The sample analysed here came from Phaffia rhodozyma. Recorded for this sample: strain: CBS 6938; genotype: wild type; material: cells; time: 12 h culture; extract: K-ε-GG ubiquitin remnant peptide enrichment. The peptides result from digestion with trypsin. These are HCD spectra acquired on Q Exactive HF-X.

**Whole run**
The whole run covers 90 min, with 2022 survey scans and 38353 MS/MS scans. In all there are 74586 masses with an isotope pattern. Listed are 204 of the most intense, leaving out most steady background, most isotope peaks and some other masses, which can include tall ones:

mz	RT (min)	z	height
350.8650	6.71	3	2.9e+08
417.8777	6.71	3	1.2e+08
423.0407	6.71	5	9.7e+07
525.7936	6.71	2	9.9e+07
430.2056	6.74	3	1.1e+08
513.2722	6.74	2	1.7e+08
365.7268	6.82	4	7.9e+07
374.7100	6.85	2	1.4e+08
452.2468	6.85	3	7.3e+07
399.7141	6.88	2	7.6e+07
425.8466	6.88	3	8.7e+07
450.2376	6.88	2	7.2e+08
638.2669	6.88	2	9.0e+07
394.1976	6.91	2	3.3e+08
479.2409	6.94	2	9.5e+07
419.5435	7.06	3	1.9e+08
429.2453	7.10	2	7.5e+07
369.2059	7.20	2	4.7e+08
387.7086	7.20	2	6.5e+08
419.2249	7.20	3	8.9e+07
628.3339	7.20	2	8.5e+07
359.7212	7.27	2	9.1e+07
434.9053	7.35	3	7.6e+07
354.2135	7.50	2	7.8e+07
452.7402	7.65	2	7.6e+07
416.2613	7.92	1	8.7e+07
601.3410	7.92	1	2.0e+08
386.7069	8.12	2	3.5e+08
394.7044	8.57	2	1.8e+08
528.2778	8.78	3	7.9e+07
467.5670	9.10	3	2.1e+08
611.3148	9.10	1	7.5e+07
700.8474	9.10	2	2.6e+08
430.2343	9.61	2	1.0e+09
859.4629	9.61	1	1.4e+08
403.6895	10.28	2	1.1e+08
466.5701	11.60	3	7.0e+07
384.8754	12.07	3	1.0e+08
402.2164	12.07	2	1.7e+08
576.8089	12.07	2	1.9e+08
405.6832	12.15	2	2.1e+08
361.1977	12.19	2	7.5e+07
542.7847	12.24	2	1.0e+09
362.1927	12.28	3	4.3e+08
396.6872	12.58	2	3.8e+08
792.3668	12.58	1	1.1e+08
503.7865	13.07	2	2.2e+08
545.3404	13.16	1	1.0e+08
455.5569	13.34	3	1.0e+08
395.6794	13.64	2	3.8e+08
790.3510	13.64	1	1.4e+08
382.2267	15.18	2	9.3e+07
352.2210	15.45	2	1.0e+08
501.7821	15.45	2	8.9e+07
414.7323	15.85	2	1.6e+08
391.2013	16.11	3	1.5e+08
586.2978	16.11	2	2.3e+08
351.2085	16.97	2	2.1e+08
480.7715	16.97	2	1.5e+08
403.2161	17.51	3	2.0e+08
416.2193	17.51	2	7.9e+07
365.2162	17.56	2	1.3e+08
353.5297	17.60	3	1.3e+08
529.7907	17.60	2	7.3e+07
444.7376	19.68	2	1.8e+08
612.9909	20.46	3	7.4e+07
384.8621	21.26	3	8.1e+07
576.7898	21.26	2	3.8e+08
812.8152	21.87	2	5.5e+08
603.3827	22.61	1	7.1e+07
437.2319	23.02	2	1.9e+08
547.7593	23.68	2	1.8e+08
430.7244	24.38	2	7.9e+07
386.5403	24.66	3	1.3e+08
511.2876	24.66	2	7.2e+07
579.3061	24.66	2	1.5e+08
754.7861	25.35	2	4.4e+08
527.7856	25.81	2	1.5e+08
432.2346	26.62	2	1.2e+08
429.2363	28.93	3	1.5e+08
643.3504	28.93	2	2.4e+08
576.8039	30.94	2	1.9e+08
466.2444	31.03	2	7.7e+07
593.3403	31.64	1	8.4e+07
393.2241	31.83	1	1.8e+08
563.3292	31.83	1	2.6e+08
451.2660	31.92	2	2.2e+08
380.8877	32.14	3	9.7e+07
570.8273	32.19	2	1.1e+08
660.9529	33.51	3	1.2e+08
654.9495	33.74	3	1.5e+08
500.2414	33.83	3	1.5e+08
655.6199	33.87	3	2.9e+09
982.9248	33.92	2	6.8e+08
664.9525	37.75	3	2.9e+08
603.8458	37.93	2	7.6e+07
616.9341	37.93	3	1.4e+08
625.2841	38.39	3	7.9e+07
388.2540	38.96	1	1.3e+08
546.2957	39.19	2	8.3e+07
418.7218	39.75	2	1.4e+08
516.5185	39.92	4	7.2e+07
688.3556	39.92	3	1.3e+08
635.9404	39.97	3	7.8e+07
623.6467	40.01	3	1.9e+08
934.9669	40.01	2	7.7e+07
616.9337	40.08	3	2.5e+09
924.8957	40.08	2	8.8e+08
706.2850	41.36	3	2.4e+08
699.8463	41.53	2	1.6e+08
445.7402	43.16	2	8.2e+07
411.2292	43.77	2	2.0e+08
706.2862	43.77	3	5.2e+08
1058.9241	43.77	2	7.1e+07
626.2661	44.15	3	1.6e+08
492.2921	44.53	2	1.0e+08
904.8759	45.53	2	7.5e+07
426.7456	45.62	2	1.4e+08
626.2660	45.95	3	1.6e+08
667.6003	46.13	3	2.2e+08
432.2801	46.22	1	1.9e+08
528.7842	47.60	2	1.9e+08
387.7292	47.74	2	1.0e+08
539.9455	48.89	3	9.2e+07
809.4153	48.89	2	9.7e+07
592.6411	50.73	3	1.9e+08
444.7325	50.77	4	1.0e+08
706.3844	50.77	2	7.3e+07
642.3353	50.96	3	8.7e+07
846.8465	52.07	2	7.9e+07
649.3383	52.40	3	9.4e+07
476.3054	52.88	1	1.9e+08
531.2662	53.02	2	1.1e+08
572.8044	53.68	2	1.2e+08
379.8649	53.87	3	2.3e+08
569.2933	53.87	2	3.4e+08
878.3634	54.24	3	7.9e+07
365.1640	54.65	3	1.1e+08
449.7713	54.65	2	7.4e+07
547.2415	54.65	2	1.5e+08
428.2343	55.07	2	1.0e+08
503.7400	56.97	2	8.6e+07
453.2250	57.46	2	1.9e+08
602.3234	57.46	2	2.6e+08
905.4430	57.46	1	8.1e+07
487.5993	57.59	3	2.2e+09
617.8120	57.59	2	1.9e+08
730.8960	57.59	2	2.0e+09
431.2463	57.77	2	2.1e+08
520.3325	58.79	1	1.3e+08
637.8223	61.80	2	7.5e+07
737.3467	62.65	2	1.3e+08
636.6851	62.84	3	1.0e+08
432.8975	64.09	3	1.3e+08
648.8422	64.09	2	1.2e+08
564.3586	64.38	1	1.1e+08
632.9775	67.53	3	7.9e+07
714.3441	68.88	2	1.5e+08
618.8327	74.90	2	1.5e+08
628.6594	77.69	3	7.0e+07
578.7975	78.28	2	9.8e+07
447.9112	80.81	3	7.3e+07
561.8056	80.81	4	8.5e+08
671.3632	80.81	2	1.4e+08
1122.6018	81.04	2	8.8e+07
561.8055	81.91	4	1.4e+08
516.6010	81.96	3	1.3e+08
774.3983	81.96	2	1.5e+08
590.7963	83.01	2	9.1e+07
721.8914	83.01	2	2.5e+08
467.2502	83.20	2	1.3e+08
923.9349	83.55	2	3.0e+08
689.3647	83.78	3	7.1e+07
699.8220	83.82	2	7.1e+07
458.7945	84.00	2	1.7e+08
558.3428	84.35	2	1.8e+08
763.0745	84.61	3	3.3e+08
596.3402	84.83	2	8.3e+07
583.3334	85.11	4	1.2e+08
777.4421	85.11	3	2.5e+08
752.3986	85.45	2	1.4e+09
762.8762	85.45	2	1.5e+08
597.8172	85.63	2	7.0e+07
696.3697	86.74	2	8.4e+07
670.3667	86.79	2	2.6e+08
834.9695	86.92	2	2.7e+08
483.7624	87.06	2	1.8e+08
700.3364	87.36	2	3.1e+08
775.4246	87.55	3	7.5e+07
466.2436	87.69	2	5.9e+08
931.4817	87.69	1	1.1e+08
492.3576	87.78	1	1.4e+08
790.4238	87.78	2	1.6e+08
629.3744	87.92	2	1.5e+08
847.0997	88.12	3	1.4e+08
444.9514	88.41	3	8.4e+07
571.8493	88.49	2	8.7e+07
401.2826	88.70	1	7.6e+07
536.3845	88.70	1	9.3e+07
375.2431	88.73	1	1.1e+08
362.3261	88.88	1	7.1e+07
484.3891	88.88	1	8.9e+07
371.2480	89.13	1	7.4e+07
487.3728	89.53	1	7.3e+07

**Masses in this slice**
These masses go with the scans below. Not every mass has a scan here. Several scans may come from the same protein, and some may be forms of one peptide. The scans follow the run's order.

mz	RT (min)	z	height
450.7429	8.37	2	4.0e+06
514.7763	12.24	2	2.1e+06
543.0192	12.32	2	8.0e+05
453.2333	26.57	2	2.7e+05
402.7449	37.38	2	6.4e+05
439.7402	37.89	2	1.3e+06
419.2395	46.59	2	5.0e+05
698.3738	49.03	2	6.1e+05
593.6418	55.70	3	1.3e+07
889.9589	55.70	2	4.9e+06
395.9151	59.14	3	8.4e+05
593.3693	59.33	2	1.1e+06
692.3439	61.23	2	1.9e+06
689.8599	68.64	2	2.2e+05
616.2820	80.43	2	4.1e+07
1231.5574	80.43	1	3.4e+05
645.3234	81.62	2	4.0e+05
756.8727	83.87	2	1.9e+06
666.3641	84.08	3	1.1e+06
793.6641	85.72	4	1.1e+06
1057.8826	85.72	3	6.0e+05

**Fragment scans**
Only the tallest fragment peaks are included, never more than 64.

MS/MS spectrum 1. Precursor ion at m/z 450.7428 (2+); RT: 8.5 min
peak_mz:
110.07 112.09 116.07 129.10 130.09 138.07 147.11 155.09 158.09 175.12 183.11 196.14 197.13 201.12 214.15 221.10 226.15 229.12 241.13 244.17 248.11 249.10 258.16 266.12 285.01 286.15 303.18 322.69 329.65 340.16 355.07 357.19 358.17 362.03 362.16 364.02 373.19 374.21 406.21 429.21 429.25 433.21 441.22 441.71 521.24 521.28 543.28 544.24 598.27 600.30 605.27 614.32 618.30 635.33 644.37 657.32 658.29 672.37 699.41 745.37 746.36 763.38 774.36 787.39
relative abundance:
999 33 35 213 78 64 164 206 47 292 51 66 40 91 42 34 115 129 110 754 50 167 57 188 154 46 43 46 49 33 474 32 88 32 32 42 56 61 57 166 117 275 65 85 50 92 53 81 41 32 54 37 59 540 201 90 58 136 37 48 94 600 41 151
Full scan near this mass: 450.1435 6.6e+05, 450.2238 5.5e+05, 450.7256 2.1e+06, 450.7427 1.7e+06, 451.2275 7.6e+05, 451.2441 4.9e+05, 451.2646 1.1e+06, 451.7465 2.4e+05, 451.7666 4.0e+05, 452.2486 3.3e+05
Proposed sequence: LDAK(gg)DPK
Confidence in the match: near certain
Runners-up: none close
Protein: 40s ribosomal protein s9 (A0A0F7SN08, Phaffia rhodozyma)
Peak assignments:
147.11 y1
244.17 y2
672.37 y5
787.39 y6
229.12 b2
657.32 b5
129.10 y1-H2O
130.09 y1-NH3
226.15 y2-H2O
201.12 a2
Likely also present: HQNFAQR/2 at m/z 450.73, with y1 175.12, b2 266.12, y2 303.18, y3 374.21, y4 521.28, b5 598.27, y5 635.33, y6 763.38

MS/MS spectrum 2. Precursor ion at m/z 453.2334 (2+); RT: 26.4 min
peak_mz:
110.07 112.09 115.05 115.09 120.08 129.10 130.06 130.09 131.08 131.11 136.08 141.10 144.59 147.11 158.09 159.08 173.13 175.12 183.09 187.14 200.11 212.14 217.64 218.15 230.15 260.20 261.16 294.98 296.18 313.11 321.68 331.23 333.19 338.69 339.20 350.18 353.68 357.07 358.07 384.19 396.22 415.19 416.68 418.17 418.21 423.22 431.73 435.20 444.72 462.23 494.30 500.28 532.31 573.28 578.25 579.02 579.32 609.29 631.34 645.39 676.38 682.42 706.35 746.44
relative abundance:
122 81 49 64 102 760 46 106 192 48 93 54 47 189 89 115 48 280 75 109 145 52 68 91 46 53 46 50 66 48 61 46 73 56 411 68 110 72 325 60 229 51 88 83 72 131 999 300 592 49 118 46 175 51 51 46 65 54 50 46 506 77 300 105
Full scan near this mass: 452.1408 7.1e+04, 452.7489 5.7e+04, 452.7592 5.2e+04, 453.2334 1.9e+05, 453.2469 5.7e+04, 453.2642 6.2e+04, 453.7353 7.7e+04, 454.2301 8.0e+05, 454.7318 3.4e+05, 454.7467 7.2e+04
Proposed sequence: (carb)-RPFESAR
Confidence in the match: very likely
Runners-up: none close
Protein: 40s ribosomal protein s9 (A0A0F7SN08, Phaffia rhodozyma)
Peak assignments:
175.12 y1
333.19 y3
462.23 y4
609.29 y5
706.35 y6
353.68 y6^2+
200.11 b1
573.28 b4
158.09 y1-NH3
444.72 p-NH3^2+
112.09 imm R-NH3
120.08 imm F

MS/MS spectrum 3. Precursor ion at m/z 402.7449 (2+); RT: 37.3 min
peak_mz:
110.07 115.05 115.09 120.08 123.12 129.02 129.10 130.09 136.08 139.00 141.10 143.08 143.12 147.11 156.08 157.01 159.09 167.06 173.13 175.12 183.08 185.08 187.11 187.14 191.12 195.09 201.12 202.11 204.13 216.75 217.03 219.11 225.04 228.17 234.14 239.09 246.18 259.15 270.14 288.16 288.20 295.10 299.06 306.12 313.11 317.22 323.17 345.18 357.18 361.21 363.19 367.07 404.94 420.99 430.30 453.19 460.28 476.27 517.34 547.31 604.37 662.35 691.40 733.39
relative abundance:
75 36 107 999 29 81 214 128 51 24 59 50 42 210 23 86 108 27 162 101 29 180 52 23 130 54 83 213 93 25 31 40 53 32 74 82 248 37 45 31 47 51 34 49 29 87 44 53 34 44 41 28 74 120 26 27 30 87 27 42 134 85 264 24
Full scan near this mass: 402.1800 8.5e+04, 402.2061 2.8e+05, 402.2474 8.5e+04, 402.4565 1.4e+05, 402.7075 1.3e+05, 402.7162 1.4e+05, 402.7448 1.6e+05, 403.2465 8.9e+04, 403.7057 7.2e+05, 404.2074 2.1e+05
Proposed sequence: ISSSLLGK
Confidence in the match: near certain
Runners-up: none close
Protein: Eukaryotic translation initiation factor 3 subunit K (A0A0F7ST64, Phaffia rhodozyma)
Peak assignments:
147.11 y1
204.13 y2
317.22 y3
430.30 y4
517.34 y5
604.37 y6
691.40 y7
201.12 b2
288.16 b3
129.10 y1-H2O
130.09 y1-NH3
187.11 y2-NH3
270.14 b3-H2O
357.18 b4-H2O
173.13 a2

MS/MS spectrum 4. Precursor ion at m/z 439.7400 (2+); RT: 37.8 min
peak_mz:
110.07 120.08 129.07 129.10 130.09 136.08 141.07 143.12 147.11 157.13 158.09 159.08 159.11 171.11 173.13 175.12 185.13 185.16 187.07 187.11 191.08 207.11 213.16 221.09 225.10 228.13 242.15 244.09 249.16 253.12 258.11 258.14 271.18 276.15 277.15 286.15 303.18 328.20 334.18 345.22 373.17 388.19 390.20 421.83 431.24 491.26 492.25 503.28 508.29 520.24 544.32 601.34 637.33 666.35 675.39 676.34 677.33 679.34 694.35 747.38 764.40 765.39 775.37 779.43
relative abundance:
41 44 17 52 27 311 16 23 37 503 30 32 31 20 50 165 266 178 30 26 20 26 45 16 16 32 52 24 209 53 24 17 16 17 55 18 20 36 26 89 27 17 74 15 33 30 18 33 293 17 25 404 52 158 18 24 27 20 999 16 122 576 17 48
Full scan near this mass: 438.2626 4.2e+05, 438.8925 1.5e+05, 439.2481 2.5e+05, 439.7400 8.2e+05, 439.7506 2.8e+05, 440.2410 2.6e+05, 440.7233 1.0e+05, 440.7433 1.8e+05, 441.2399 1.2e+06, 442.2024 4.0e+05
Proposed sequence: LAGEYGLR
Confidence in the match: near certain
Runners-up: none close
Protein: 40s ribosomal protein s9 (A0A0F7SN08, Phaffia rhodozyma)
Peak assignments:
175.12 y1
345.22 y3
508.29 y4
637.33 y5
694.35 y6
765.39 y7
185.13 b2
242.15 b3
158.09 y1-NH3
271.18 y2-NH3
328.20 y3-NH3
491.26 y4-NH3
676.34 y6-H2O
677.33 y6-NH3
747.38 y7-H2O
157.13 a2
129.07 int(AG)
143.12 int(GL-CO)
159.08 int(GE-CO)
171.11 int(GL)
187.07 int(GE)
221.09 int(YG)
258.11 int(AGE)
334.18 int(YGL)
136.08 imm Y

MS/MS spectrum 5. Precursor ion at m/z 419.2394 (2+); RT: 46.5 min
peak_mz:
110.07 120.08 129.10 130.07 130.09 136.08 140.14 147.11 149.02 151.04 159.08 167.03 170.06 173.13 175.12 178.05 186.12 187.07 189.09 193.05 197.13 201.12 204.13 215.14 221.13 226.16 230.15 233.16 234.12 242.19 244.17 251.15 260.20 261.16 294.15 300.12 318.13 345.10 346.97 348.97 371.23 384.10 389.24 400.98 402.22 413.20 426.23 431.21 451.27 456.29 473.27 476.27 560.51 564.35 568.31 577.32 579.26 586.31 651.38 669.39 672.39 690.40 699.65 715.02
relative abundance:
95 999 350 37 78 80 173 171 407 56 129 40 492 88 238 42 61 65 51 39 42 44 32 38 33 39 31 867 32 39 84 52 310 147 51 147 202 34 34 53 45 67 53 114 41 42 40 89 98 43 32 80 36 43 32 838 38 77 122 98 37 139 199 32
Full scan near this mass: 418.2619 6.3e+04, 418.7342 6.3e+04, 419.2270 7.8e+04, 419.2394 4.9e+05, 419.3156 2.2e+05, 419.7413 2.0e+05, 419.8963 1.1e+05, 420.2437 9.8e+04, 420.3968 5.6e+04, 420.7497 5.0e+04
Proposed sequence: FITSELK
Confidence in the match: very likely
Runners-up: none close
Protein: Eukaryotic translation initiation factor 3 subunit K (A0A0F7ST64, Phaffia rhodozyma)
Peak assignments:
147.11 y1
260.20 y2
389.24 y3
476.27 y4
577.32 y5
690.40 y6
261.16 b2
129.10 y1-H2O
130.09 y1-NH3
242.19 y2-H2O
371.23 y3-H2O
672.39 y6-H2O
233.16 a2
189.09 int(TS)
197.13 int(IT-H2O)
215.14 int(IT)
300.12 int(TSE-H2O)
318.13 int(TSE)
431.21 int(ITSE)
120.08 imm F

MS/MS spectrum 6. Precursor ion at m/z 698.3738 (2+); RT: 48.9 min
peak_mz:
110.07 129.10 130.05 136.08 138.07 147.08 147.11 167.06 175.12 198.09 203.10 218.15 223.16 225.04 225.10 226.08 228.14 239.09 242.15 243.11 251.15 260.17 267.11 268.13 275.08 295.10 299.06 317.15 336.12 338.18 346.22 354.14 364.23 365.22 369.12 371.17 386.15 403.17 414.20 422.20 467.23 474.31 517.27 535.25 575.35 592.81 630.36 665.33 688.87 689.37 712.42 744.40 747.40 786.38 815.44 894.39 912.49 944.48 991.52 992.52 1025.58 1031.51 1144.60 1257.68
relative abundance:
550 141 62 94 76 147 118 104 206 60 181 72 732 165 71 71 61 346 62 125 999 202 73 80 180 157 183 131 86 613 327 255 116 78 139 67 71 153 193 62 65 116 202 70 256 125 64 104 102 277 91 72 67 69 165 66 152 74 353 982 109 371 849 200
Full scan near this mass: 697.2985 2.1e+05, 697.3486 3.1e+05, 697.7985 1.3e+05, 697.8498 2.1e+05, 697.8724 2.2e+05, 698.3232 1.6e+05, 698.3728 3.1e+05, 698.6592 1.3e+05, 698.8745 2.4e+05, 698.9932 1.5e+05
Proposed sequence: QNQLAEHPLFAK
Confidence in the match: near certain
Runners-up: none close
Protein: Eukaryotic translation initiation factor 3 subunit K (A0A0F7ST64, Phaffia rhodozyma)
Peak assignments:
147.11 y1
218.15 y2
365.22 y3
575.35 y5
712.42 y6
912.49 y8
1025.58 y9
243.11 b2
371.17 b3
129.10 y1-H2O
225.10 b2-H2O
226.08 b2-NH3
354.14 b3-NH3
467.23 b4-NH3
689.37 p-H2O^2+
110.07 imm H
Likely also present: HLLSEANLPTSGR/2 at m/z 697.87, with y1 175.12, b2 251.15, b3 364.23, y5 517.27, y6 630.36, y7 744.40, y8 815.44, y9 944.48, y10 1031.51, y11 1144.60, y12 1257.68

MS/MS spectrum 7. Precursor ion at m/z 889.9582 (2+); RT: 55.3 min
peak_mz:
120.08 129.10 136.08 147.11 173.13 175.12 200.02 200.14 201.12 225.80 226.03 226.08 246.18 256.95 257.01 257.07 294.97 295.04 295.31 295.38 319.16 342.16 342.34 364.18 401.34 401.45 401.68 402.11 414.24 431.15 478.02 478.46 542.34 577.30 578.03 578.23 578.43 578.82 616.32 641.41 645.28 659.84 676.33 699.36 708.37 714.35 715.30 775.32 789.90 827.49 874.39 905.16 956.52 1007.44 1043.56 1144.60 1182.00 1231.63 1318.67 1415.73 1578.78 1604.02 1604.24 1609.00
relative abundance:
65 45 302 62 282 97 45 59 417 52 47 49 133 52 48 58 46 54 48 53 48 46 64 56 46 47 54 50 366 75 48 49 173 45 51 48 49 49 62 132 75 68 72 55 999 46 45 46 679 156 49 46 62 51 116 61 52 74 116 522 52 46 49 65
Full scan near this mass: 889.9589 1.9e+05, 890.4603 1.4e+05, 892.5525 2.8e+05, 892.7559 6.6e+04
Proposed sequence: TVYPSSTSEWVKPAAR
Confidence in the match: near certain
Runners-up: none close
Protein: Eukaryotic translation initiation factor 3 subunit K (A0A0F7ST64, Phaffia rhodozyma)
Peak assignments:
175.12 y1
414.24 y4
542.34 y5
641.41 y6
827.49 y7
956.52 y8
1043.56 y9
1144.60 y10
1231.63 y11
616.32 y11^2+
1318.67 y12
659.84 y12^2+
1415.73 y13
708.37 y13^2+
1578.78 y14
789.90 y14^2+
201.12 b2
364.18 b3
699.36 y13-H2O^2+
173.13 a2
136.08 imm Y

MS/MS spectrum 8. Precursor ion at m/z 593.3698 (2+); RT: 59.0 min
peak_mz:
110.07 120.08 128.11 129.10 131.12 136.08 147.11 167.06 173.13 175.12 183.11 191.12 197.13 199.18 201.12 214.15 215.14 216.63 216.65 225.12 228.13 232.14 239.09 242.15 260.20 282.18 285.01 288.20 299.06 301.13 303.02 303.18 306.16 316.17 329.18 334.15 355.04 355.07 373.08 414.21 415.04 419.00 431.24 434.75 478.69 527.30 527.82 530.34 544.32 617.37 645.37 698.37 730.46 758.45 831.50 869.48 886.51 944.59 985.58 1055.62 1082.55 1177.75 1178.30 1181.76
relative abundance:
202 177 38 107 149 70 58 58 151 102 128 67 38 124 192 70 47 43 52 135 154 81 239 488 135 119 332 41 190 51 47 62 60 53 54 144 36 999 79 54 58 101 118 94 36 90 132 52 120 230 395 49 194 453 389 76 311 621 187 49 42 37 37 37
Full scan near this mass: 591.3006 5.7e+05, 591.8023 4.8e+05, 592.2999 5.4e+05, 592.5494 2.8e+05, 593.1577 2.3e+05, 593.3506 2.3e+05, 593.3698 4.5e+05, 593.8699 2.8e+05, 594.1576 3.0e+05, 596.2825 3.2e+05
Proposed sequence: IQLTLSK(gg)IR
Confidence in the match: near certain
Runners-up: none close
Protein: 40s ribosomal protein s9 (A0A0F7SN08, Phaffia rhodozyma)
Peak assignments:
175.12 y1
288.20 y2
530.34 y3
617.37 y4
730.46 y5
831.50 y6
944.59 y7
242.15 b2
1055.62 y8-NH3
527.82 y8-H2O^2+
225.12 b2-NH3
214.15 a2

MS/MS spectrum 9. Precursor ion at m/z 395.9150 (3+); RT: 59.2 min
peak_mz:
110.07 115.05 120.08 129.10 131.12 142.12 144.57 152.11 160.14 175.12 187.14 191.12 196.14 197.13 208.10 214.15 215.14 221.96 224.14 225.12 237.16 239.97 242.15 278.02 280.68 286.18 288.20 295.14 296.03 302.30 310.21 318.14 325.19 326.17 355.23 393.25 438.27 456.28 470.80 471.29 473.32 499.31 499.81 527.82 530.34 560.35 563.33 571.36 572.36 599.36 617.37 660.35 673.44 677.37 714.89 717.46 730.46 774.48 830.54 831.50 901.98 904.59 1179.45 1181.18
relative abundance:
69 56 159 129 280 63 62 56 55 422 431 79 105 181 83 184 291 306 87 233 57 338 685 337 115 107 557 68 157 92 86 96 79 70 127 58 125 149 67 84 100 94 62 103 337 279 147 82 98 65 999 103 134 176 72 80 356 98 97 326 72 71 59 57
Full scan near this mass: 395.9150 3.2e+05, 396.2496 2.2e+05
The same neutral mass as scan 8, at another charge and at about the same time. Recurring here: scan 8's b2, y1, y2, y3, y4, y5 and y6.
Proposed sequence: IQLTLSK(gg)IR
Confidence in the match: near certain
Runners-up: none close
Protein: 40s ribosomal protein s9 (A0A0F7SN08, Phaffia rhodozyma)
Peak assignments:
175.12 y1
288.20 y2
530.34 y3
617.37 y4
730.46 y5
831.50 y6
242.15 b2
355.23 b3
456.28 b4
599.36 y4-H2O
527.82 y8-H2O^2+
224.14 b2-H2O
225.12 b2-NH3
438.27 b4-H2O
214.15 a2
187.14 int(LT-CO)
197.13 int(LT-H2O)
215.14 int(LT)

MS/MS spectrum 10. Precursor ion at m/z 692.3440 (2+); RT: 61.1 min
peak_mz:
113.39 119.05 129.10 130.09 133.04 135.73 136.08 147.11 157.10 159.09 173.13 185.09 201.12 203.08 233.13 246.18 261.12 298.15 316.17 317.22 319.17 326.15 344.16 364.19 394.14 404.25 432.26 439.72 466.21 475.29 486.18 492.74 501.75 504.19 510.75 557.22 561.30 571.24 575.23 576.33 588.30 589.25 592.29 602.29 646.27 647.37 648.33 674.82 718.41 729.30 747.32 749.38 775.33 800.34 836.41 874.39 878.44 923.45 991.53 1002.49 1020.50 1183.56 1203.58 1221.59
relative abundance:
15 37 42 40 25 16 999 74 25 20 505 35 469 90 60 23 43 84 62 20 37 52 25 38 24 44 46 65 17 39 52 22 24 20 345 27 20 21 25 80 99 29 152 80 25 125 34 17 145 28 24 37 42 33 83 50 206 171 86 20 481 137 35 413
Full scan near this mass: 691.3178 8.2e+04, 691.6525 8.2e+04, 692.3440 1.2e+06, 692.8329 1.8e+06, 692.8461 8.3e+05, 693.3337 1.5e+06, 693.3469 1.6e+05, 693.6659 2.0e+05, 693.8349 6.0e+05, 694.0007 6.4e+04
Relative to scan 7, the neutral mass is about 395.23 Da lighter. The peaks in common include scan 7's b2 and b3. Shifted by that mass: scan 7's y5 to 147.11 (y1 here), y6 to 246.18 (y2 here), y7 to 432.26 (y3 here), y8 to 561.30 (y4 here), y9 to 648.33 (y5 here).
Proposed sequence: TVYPSSTSEWVK
Confidence in the match: near certain
Runners-up: none close
Protein: Eukaryotic translation initiation factor 3 subunit K (A0A0F7ST64, Phaffia rhodozyma)
Peak assignments:
147.11 y1
246.18 y2
432.26 y3
561.30 y4
648.33 y5
749.38 y6
836.41 y7
923.45 y8
1020.50 y9
510.75 y9^2+
1183.56 y10
592.29 y10^2+
201.12 b2
364.19 b3
129.10 y1-H2O
130.09 y1-NH3
1002.49 y9-H2O
501.75 y9-H2O^2+
173.13 a2
157.10 int(PS-CO)
185.09 int(PS)
233.13 int(YP-CO)
261.12 int(YP)
589.25 int(PSSTSE)
136.08 imm Y
159.09 imm W

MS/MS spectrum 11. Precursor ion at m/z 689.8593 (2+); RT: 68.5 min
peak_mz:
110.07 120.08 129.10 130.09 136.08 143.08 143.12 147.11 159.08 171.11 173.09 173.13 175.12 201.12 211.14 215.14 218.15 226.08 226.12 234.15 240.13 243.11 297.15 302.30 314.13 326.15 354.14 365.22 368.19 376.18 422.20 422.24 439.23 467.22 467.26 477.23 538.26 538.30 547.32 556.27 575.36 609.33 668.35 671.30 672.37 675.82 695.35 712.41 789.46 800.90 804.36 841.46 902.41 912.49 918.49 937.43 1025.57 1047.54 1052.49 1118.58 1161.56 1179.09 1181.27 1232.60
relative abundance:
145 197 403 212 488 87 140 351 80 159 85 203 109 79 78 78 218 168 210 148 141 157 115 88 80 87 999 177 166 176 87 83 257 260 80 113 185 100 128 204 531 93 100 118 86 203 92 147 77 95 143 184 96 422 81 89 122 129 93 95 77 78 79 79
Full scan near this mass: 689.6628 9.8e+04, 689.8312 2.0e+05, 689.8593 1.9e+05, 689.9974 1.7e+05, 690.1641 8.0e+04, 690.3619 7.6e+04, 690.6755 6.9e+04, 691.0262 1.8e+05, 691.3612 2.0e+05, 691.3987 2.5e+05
Compared with scan 6, this peptide measures about 17.03 Da lighter. Shared peaks include scan 6's y1, y2, y3, y5, y6, y8 and y9. Moved by the same mass: scan 6's b2 to 226.08, b3 to 354.14.
Proposed sequence: (pyro)-QNQLAEHPLFAK
Confidence in the match: near certain
Runners-up: none close
Protein: Eukaryotic translation initiation factor 3 subunit K (A0A0F7ST64, Phaffia rhodozyma)
Peak assignments:
147.11 y1
218.15 y2
365.22 y3
575.36 y5
712.41 y6
841.46 y7
912.49 y8
1025.57 y9
226.08 b2
354.14 b3
467.22 b4
538.26 b5
804.36 b7
1161.56 b10
1232.60 b11
129.10 y1-H2O
130.09 y1-NH3
201.12 y2-NH3
326.15 a3
439.23 a4
211.14 int(PL)
243.11 int(NQ)
110.07 imm H
120.08 imm F

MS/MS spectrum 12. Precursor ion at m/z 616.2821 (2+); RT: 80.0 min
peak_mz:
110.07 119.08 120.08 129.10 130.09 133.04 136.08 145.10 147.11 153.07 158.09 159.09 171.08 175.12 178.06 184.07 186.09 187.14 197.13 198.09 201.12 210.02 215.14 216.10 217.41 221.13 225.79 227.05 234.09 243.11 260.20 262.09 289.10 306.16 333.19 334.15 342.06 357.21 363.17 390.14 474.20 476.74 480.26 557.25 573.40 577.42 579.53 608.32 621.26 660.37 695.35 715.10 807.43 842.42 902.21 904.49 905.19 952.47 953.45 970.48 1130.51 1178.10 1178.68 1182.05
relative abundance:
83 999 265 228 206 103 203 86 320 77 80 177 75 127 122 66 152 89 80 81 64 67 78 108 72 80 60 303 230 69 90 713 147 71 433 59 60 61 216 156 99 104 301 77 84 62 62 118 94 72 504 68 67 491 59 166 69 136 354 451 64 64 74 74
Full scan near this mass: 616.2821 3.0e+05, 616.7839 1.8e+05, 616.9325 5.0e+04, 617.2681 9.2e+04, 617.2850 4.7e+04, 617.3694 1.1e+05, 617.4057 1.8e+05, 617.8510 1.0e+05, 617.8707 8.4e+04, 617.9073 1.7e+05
Proposed sequence: TC(cam)QFSQFWK
Confidence in the match: near certain
Runners-up: none close
Protein: Eukaryotic translation initiation factor 3 subunit K (A0A0F7ST64, Phaffia rhodozyma)
Peak assignments:
147.11 y1
333.19 y2
480.26 y3
608.32 y4
695.35 y5
842.42 y6
970.48 y7
1130.51 y8
262.09 b2
390.14 b3
129.10 y1-H2O
130.09 y1-NH3
952.47 y7-H2O
953.45 y7-NH3
476.74 y7-H2O^2+
557.25 y8-NH3^2+
234.09 a2
198.09 int(SQ-H2O)
216.10 int(SQ)
289.10 int(C(cam)Q)
306.16 int(FW-CO)
334.15 int(FW)
363.17 int(QFS)
120.08 imm F
133.04 imm C(cam)
159.09 imm W

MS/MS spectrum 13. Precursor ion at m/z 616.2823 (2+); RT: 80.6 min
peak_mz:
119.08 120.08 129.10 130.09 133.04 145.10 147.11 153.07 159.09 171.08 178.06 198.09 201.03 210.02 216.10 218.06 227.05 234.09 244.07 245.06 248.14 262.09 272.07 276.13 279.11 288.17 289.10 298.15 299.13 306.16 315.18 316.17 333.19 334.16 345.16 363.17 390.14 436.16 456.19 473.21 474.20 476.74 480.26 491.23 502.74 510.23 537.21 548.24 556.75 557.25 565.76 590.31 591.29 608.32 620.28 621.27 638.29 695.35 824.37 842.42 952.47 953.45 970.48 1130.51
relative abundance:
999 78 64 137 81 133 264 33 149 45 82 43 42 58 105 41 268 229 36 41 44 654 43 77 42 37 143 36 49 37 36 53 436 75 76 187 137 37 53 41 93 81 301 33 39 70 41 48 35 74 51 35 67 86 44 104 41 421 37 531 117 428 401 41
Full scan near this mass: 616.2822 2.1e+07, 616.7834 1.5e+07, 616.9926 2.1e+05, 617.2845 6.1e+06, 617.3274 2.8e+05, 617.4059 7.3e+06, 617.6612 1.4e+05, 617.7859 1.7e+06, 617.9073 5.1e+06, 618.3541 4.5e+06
Same precursor as scan 12. Recurring here: that scan's y1, y2, y3, y4, y5, y6, y7 and y8.
Proposed sequence: TC(cam)QFSQFWK
Confidence in the match: near certain
Runners-up: none close
Protein: Eukaryotic translation initiation factor 3 subunit K (A0A0F7ST64, Phaffia rhodozyma)
Peak assignments:
147.11 y1
333.19 y2
480.26 y3
608.32 y4
695.35 y5
842.42 y6
970.48 y7
1130.51 y8
565.76 y8^2+
262.09 b2
390.14 b3
537.21 b4
129.10 y1-H2O
130.09 y1-NH3
315.18 y2-H2O
316.17 y2-NH3
590.31 y4-H2O
591.29 y4-NH3
952.47 y7-H2O
953.45 y7-NH3
476.74 y7-H2O^2+
556.75 y8-H2O^2+
557.25 y8-NH3^2+
244.07 b2-H2O
234.09 a2
198.09 int(SQ-H2O)
216.10 int(SQ)
248.14 int(QF-CO)
276.13 int(QF)
289.10 int(C(cam)Q)
306.16 int(FW-CO)
334.16 int(FW)
345.16 int(QFS-H2O)
363.17 int(QFS)
436.16 int(C(cam)QF)
491.23 int(QFSQ)
510.23 int(FSQF)
120.08 imm F
133.04 imm C(cam)
159.09 imm W

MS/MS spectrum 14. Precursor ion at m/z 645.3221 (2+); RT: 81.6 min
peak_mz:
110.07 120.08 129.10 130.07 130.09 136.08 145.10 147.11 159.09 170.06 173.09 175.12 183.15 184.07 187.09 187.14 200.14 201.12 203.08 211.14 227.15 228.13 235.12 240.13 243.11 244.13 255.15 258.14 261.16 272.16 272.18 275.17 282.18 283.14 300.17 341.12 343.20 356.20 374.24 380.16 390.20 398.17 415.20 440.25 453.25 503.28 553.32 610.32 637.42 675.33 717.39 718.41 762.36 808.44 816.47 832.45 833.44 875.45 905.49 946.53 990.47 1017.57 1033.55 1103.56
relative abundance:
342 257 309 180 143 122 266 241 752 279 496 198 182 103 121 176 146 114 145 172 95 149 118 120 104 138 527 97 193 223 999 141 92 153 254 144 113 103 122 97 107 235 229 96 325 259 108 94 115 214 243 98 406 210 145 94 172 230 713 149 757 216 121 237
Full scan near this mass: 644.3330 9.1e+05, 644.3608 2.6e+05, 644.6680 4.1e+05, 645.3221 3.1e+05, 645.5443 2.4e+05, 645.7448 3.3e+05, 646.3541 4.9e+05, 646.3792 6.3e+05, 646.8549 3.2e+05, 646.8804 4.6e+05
Proposed sequence: WLDLSGDELNK
Confidence in the match: near certain
Runners-up: none close
Protein: Eukaryotic translation initiation factor 3 subunit K (A0A0F7ST64, Phaffia rhodozyma)
Peak assignments:
147.11 y1
261.16 y2
374.24 y3
503.28 y4
675.33 y6
762.36 y7
875.45 y8
990.47 y9
1103.56 y10
300.17 b2
415.20 b3
129.10 y1-H2O
130.09 y1-NH3
244.13 y2-NH3
272.18 a2
240.13 int(LSG-H2O)
258.14 int(LSG)
159.09 imm W

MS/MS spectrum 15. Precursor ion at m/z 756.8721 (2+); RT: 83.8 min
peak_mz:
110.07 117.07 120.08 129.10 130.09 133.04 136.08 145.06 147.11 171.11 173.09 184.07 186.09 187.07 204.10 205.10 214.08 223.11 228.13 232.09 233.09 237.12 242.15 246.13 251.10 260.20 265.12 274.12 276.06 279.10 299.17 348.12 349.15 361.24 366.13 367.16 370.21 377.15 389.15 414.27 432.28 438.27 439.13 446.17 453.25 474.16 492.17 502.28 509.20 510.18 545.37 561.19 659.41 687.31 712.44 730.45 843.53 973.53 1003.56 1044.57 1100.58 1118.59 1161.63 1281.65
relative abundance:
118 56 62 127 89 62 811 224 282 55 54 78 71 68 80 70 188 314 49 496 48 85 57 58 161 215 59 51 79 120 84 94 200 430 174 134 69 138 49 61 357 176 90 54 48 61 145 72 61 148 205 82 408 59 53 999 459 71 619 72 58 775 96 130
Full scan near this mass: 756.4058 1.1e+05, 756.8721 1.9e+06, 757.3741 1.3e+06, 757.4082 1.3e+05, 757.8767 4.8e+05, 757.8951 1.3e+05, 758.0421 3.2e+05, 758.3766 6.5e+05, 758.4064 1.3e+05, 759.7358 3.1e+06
Proposed sequence: SGSYDC(cam)LANLATLK
Confidence in the match: near certain
Runners-up: none close
Protein: Eukaryotic translation initiation factor 3 subunit K (A0A0F7ST64, Phaffia rhodozyma)
Peak assignments:
147.11 y1
260.20 y2
361.24 y3
432.28 y4
545.37 y5
659.41 y6
730.45 y7
843.53 y8
1003.56 y9
502.28 y9^2+
1118.59 y10
1281.65 y11
145.06 b2
232.09 b3
510.18 b5
129.10 y1-H2O
130.09 y1-NH3
414.27 y4-H2O
712.44 y7-H2O
1100.58 y10-H2O
214.08 b3-H2O
377.15 b4-H2O
492.17 b5-H2O
117.07 a2
204.10 a3
173.09 int(AT)
186.09 int(AN)
223.11 int(SY-CO)
228.13 int(NL)
233.09 int(SY-H2O)
246.13 int(C(cam)L-CO)
251.10 int(SY)
274.12 int(C(cam)L)
276.06 int(DC(cam))
279.10 int(YD)
299.17 int(LAN)
348.12 int(SYD-H2O)
366.13 int(SYD)
370.21 int(ANLA)
389.15 int(DC(cam)L)
439.13 int(YDC(cam))
133.04 imm C(cam)
136.08 imm Y

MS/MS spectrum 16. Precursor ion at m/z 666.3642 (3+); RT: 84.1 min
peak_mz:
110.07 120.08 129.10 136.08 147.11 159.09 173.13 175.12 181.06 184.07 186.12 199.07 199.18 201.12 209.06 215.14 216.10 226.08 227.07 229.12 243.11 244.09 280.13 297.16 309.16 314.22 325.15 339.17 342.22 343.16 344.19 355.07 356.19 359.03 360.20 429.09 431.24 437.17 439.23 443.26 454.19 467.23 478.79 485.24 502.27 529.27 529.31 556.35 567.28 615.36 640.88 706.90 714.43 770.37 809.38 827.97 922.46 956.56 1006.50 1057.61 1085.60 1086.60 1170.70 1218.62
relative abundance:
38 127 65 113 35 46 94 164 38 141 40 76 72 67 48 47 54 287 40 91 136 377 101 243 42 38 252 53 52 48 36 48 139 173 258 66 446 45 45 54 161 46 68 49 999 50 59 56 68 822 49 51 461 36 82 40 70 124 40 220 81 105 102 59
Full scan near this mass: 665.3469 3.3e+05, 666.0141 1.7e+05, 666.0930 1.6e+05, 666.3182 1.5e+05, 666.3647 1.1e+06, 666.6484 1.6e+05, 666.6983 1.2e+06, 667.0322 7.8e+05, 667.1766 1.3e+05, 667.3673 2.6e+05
Proposed sequence: ENVELNQLTK(gg)VIAAGQR
Confidence in the match: near certain
Runners-up: none close
Protein: Eukaryotic translation initiation factor 3 subunit K (A0A0F7ST64, Phaffia rhodozyma)
Peak assignments:
175.12 y1
360.20 y3
431.24 y4
502.27 y5
615.36 y6
714.43 y7
956.56 y8
478.79 y8^2+
1057.61 y9
529.31 y9^2+
1170.70 y10
706.90 y12^2+
827.97 y14^2+
244.09 b2
343.16 b3
640.88 y11-H2O^2+
226.08 b2-H2O
227.07 b2-NH3
325.15 b3-H2O
454.19 b4-H2O
567.28 b5-H2O
809.38 b7-H2O
922.46 b8-H2O
216.10 a2
201.12 int(VE-CO)
215.14 int(LT)
229.12 int(VE)
243.11 int(NQ)
344.19 int(TK(gg))
356.19 int(LNQ)
443.26 int(TK(gg)V)
556.35 int(LTK(gg)V)

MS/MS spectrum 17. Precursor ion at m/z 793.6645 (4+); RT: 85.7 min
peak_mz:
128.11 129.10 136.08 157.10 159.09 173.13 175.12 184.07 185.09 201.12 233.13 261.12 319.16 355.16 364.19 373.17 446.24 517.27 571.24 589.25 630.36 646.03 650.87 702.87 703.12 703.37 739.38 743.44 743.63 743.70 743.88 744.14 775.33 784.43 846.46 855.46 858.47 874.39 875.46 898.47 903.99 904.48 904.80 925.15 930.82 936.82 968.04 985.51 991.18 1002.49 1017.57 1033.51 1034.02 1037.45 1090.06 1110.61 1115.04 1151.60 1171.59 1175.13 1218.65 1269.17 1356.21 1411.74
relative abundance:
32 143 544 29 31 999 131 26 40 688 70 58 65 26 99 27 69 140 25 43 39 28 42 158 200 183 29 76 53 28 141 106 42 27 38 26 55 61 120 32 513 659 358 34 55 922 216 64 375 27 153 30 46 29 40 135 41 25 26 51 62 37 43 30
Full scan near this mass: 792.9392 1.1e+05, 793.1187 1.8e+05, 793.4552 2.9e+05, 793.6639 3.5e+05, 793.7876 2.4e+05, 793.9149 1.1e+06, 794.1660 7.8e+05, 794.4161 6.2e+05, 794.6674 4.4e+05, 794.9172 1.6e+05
Against scan 7, this peptide measures about 1392.73 Da heavier. Recurring here: that scan's b2, b3 and y1. Shifted by that mass, divided by the ion's charge: that scan's y12^2+ to 1356.21 (y25^2+ here).
Proposed sequence: TVYPSSTSEWVKPAARPVEIDDLIAGVDR
Confidence in the match: near certain
Runners-up: none close
Protein: Eukaryotic translation initiation factor 3 subunit K (A0A0F7ST64, Phaffia rhodozyma)
Peak assignments:
175.12 y1
446.24 y4
517.27 y5
630.36 y6
743.44 y7
858.47 y8
1411.74 y13
784.43 y14^2+
855.46 y16^2+
903.99 y17^2+
968.04 y18^2+
1017.57 y19^2+
1110.61 y20^2+
1175.13 y21^2+
1218.65 y22^2+
1269.17 y23^2+
846.46 y23^3+
875.46 y24^3+
1356.21 y25^2+
936.82 y26^3+
702.87 y26^4+
991.18 y27^3+
743.63 y27^4+
201.12 b2
364.19 b3
173.13 a2
129.10 int(GV-CO)
157.10 int(GV)
185.09 int(PS)
233.13 int(YP-CO)
261.12 int(YP)
373.17 int(PSST)
589.25 int(PSSTSE)
136.08 imm Y
159.09 imm W
703.12 y26^4+ iso1
703.37 y26^4+ iso2
743.88 y27^4+ iso1
744.14 y27^4+ iso2
904.48 y17^2+ iso1

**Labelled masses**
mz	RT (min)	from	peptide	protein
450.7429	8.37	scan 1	LDAK(gg)DPK	40s ribosomal protein s9 (A0A0F7SN08)
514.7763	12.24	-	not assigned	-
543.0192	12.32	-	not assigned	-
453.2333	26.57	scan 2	(carb)-RPFESAR	40s ribosomal protein s9 (A0A0F7SN08)
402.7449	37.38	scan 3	ISSSLLGK	Eukaryotic translation initiation factor 3 subunit K (A0A0F7ST64)
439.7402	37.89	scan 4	LAGEYGLR	40s ribosomal protein s9 (A0A0F7SN08)
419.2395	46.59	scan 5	FITSELK	Eukaryotic translation initiation factor 3 subunit K (A0A0F7ST64)
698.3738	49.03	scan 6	QNQLAEHPLFAK	Eukaryotic translation initiation factor 3 subunit K (A0A0F7ST64)
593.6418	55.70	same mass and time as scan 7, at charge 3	TVYPSSTSEWVKPAAR	Eukaryotic translation initiation factor 3 subunit K (A0A0F7ST64)
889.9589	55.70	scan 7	TVYPSSTSEWVKPAAR	Eukaryotic translation initiation factor 3 subunit K (A0A0F7ST64)
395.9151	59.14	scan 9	IQLTLSK(gg)IR	40s ribosomal protein s9 (A0A0F7SN08)
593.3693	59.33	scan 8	IQLTLSK(gg)IR	40s ribosomal protein s9 (A0A0F7SN08)
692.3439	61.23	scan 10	TVYPSSTSEWVK	Eukaryotic translation initiation factor 3 subunit K (A0A0F7ST64)
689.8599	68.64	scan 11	(pyro)-QNQLAEHPLFAK	Eukaryotic translation initiation factor 3 subunit K (A0A0F7ST64)
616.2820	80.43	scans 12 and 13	TC(cam)QFSQFWK	Eukaryotic translation initiation factor 3 subunit K (A0A0F7ST64)
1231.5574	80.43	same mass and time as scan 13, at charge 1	TC(cam)QFSQFWK	Eukaryotic translation initiation factor 3 subunit K (A0A0F7ST64)
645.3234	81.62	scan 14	WLDLSGDELNK	Eukaryotic translation initiation factor 3 subunit K (A0A0F7ST64)
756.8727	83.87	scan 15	SGSYDC(cam)LANLATLK	Eukaryotic translation initiation factor 3 subunit K (A0A0F7ST64)
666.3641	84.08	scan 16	ENVELNQLTK(gg)VIAAGQR	Eukaryotic translation initiation factor 3 subunit K (A0A0F7ST64)
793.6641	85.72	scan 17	TVYPSSTSEWVKPAARPVEIDDLIAGVDR	Eukaryotic translation initiation factor 3 subunit K (A0A0F7ST64)
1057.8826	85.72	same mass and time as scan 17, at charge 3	TVYPSSTSEWVKPAARPVEIDDLIAGVDR	Eukaryotic translation initiation factor 3 subunit K (A0A0F7ST64)

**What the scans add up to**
- Scans 1, 2, 4, 8 and 9: 4 peptides of 40s ribosomal protein s9 (A0A0F7SN08, Phaffia rhodozyma). These scans cover residues 17-23, 30-37, 45-53 and 62-68 of its 195 residues.
- Scans 3, 5, 6, 7, 10, 11, 12, 13, 14, 15, 16 and 17: 10 peptides of Eukaryotic translation initiation factor 3 subunit K (A0A0F7ST64, Phaffia rhodozyma). These scans cover residues 8-36, 55-68, 141-149, 163-174, 192-217 and 242-258 of its 258 residues.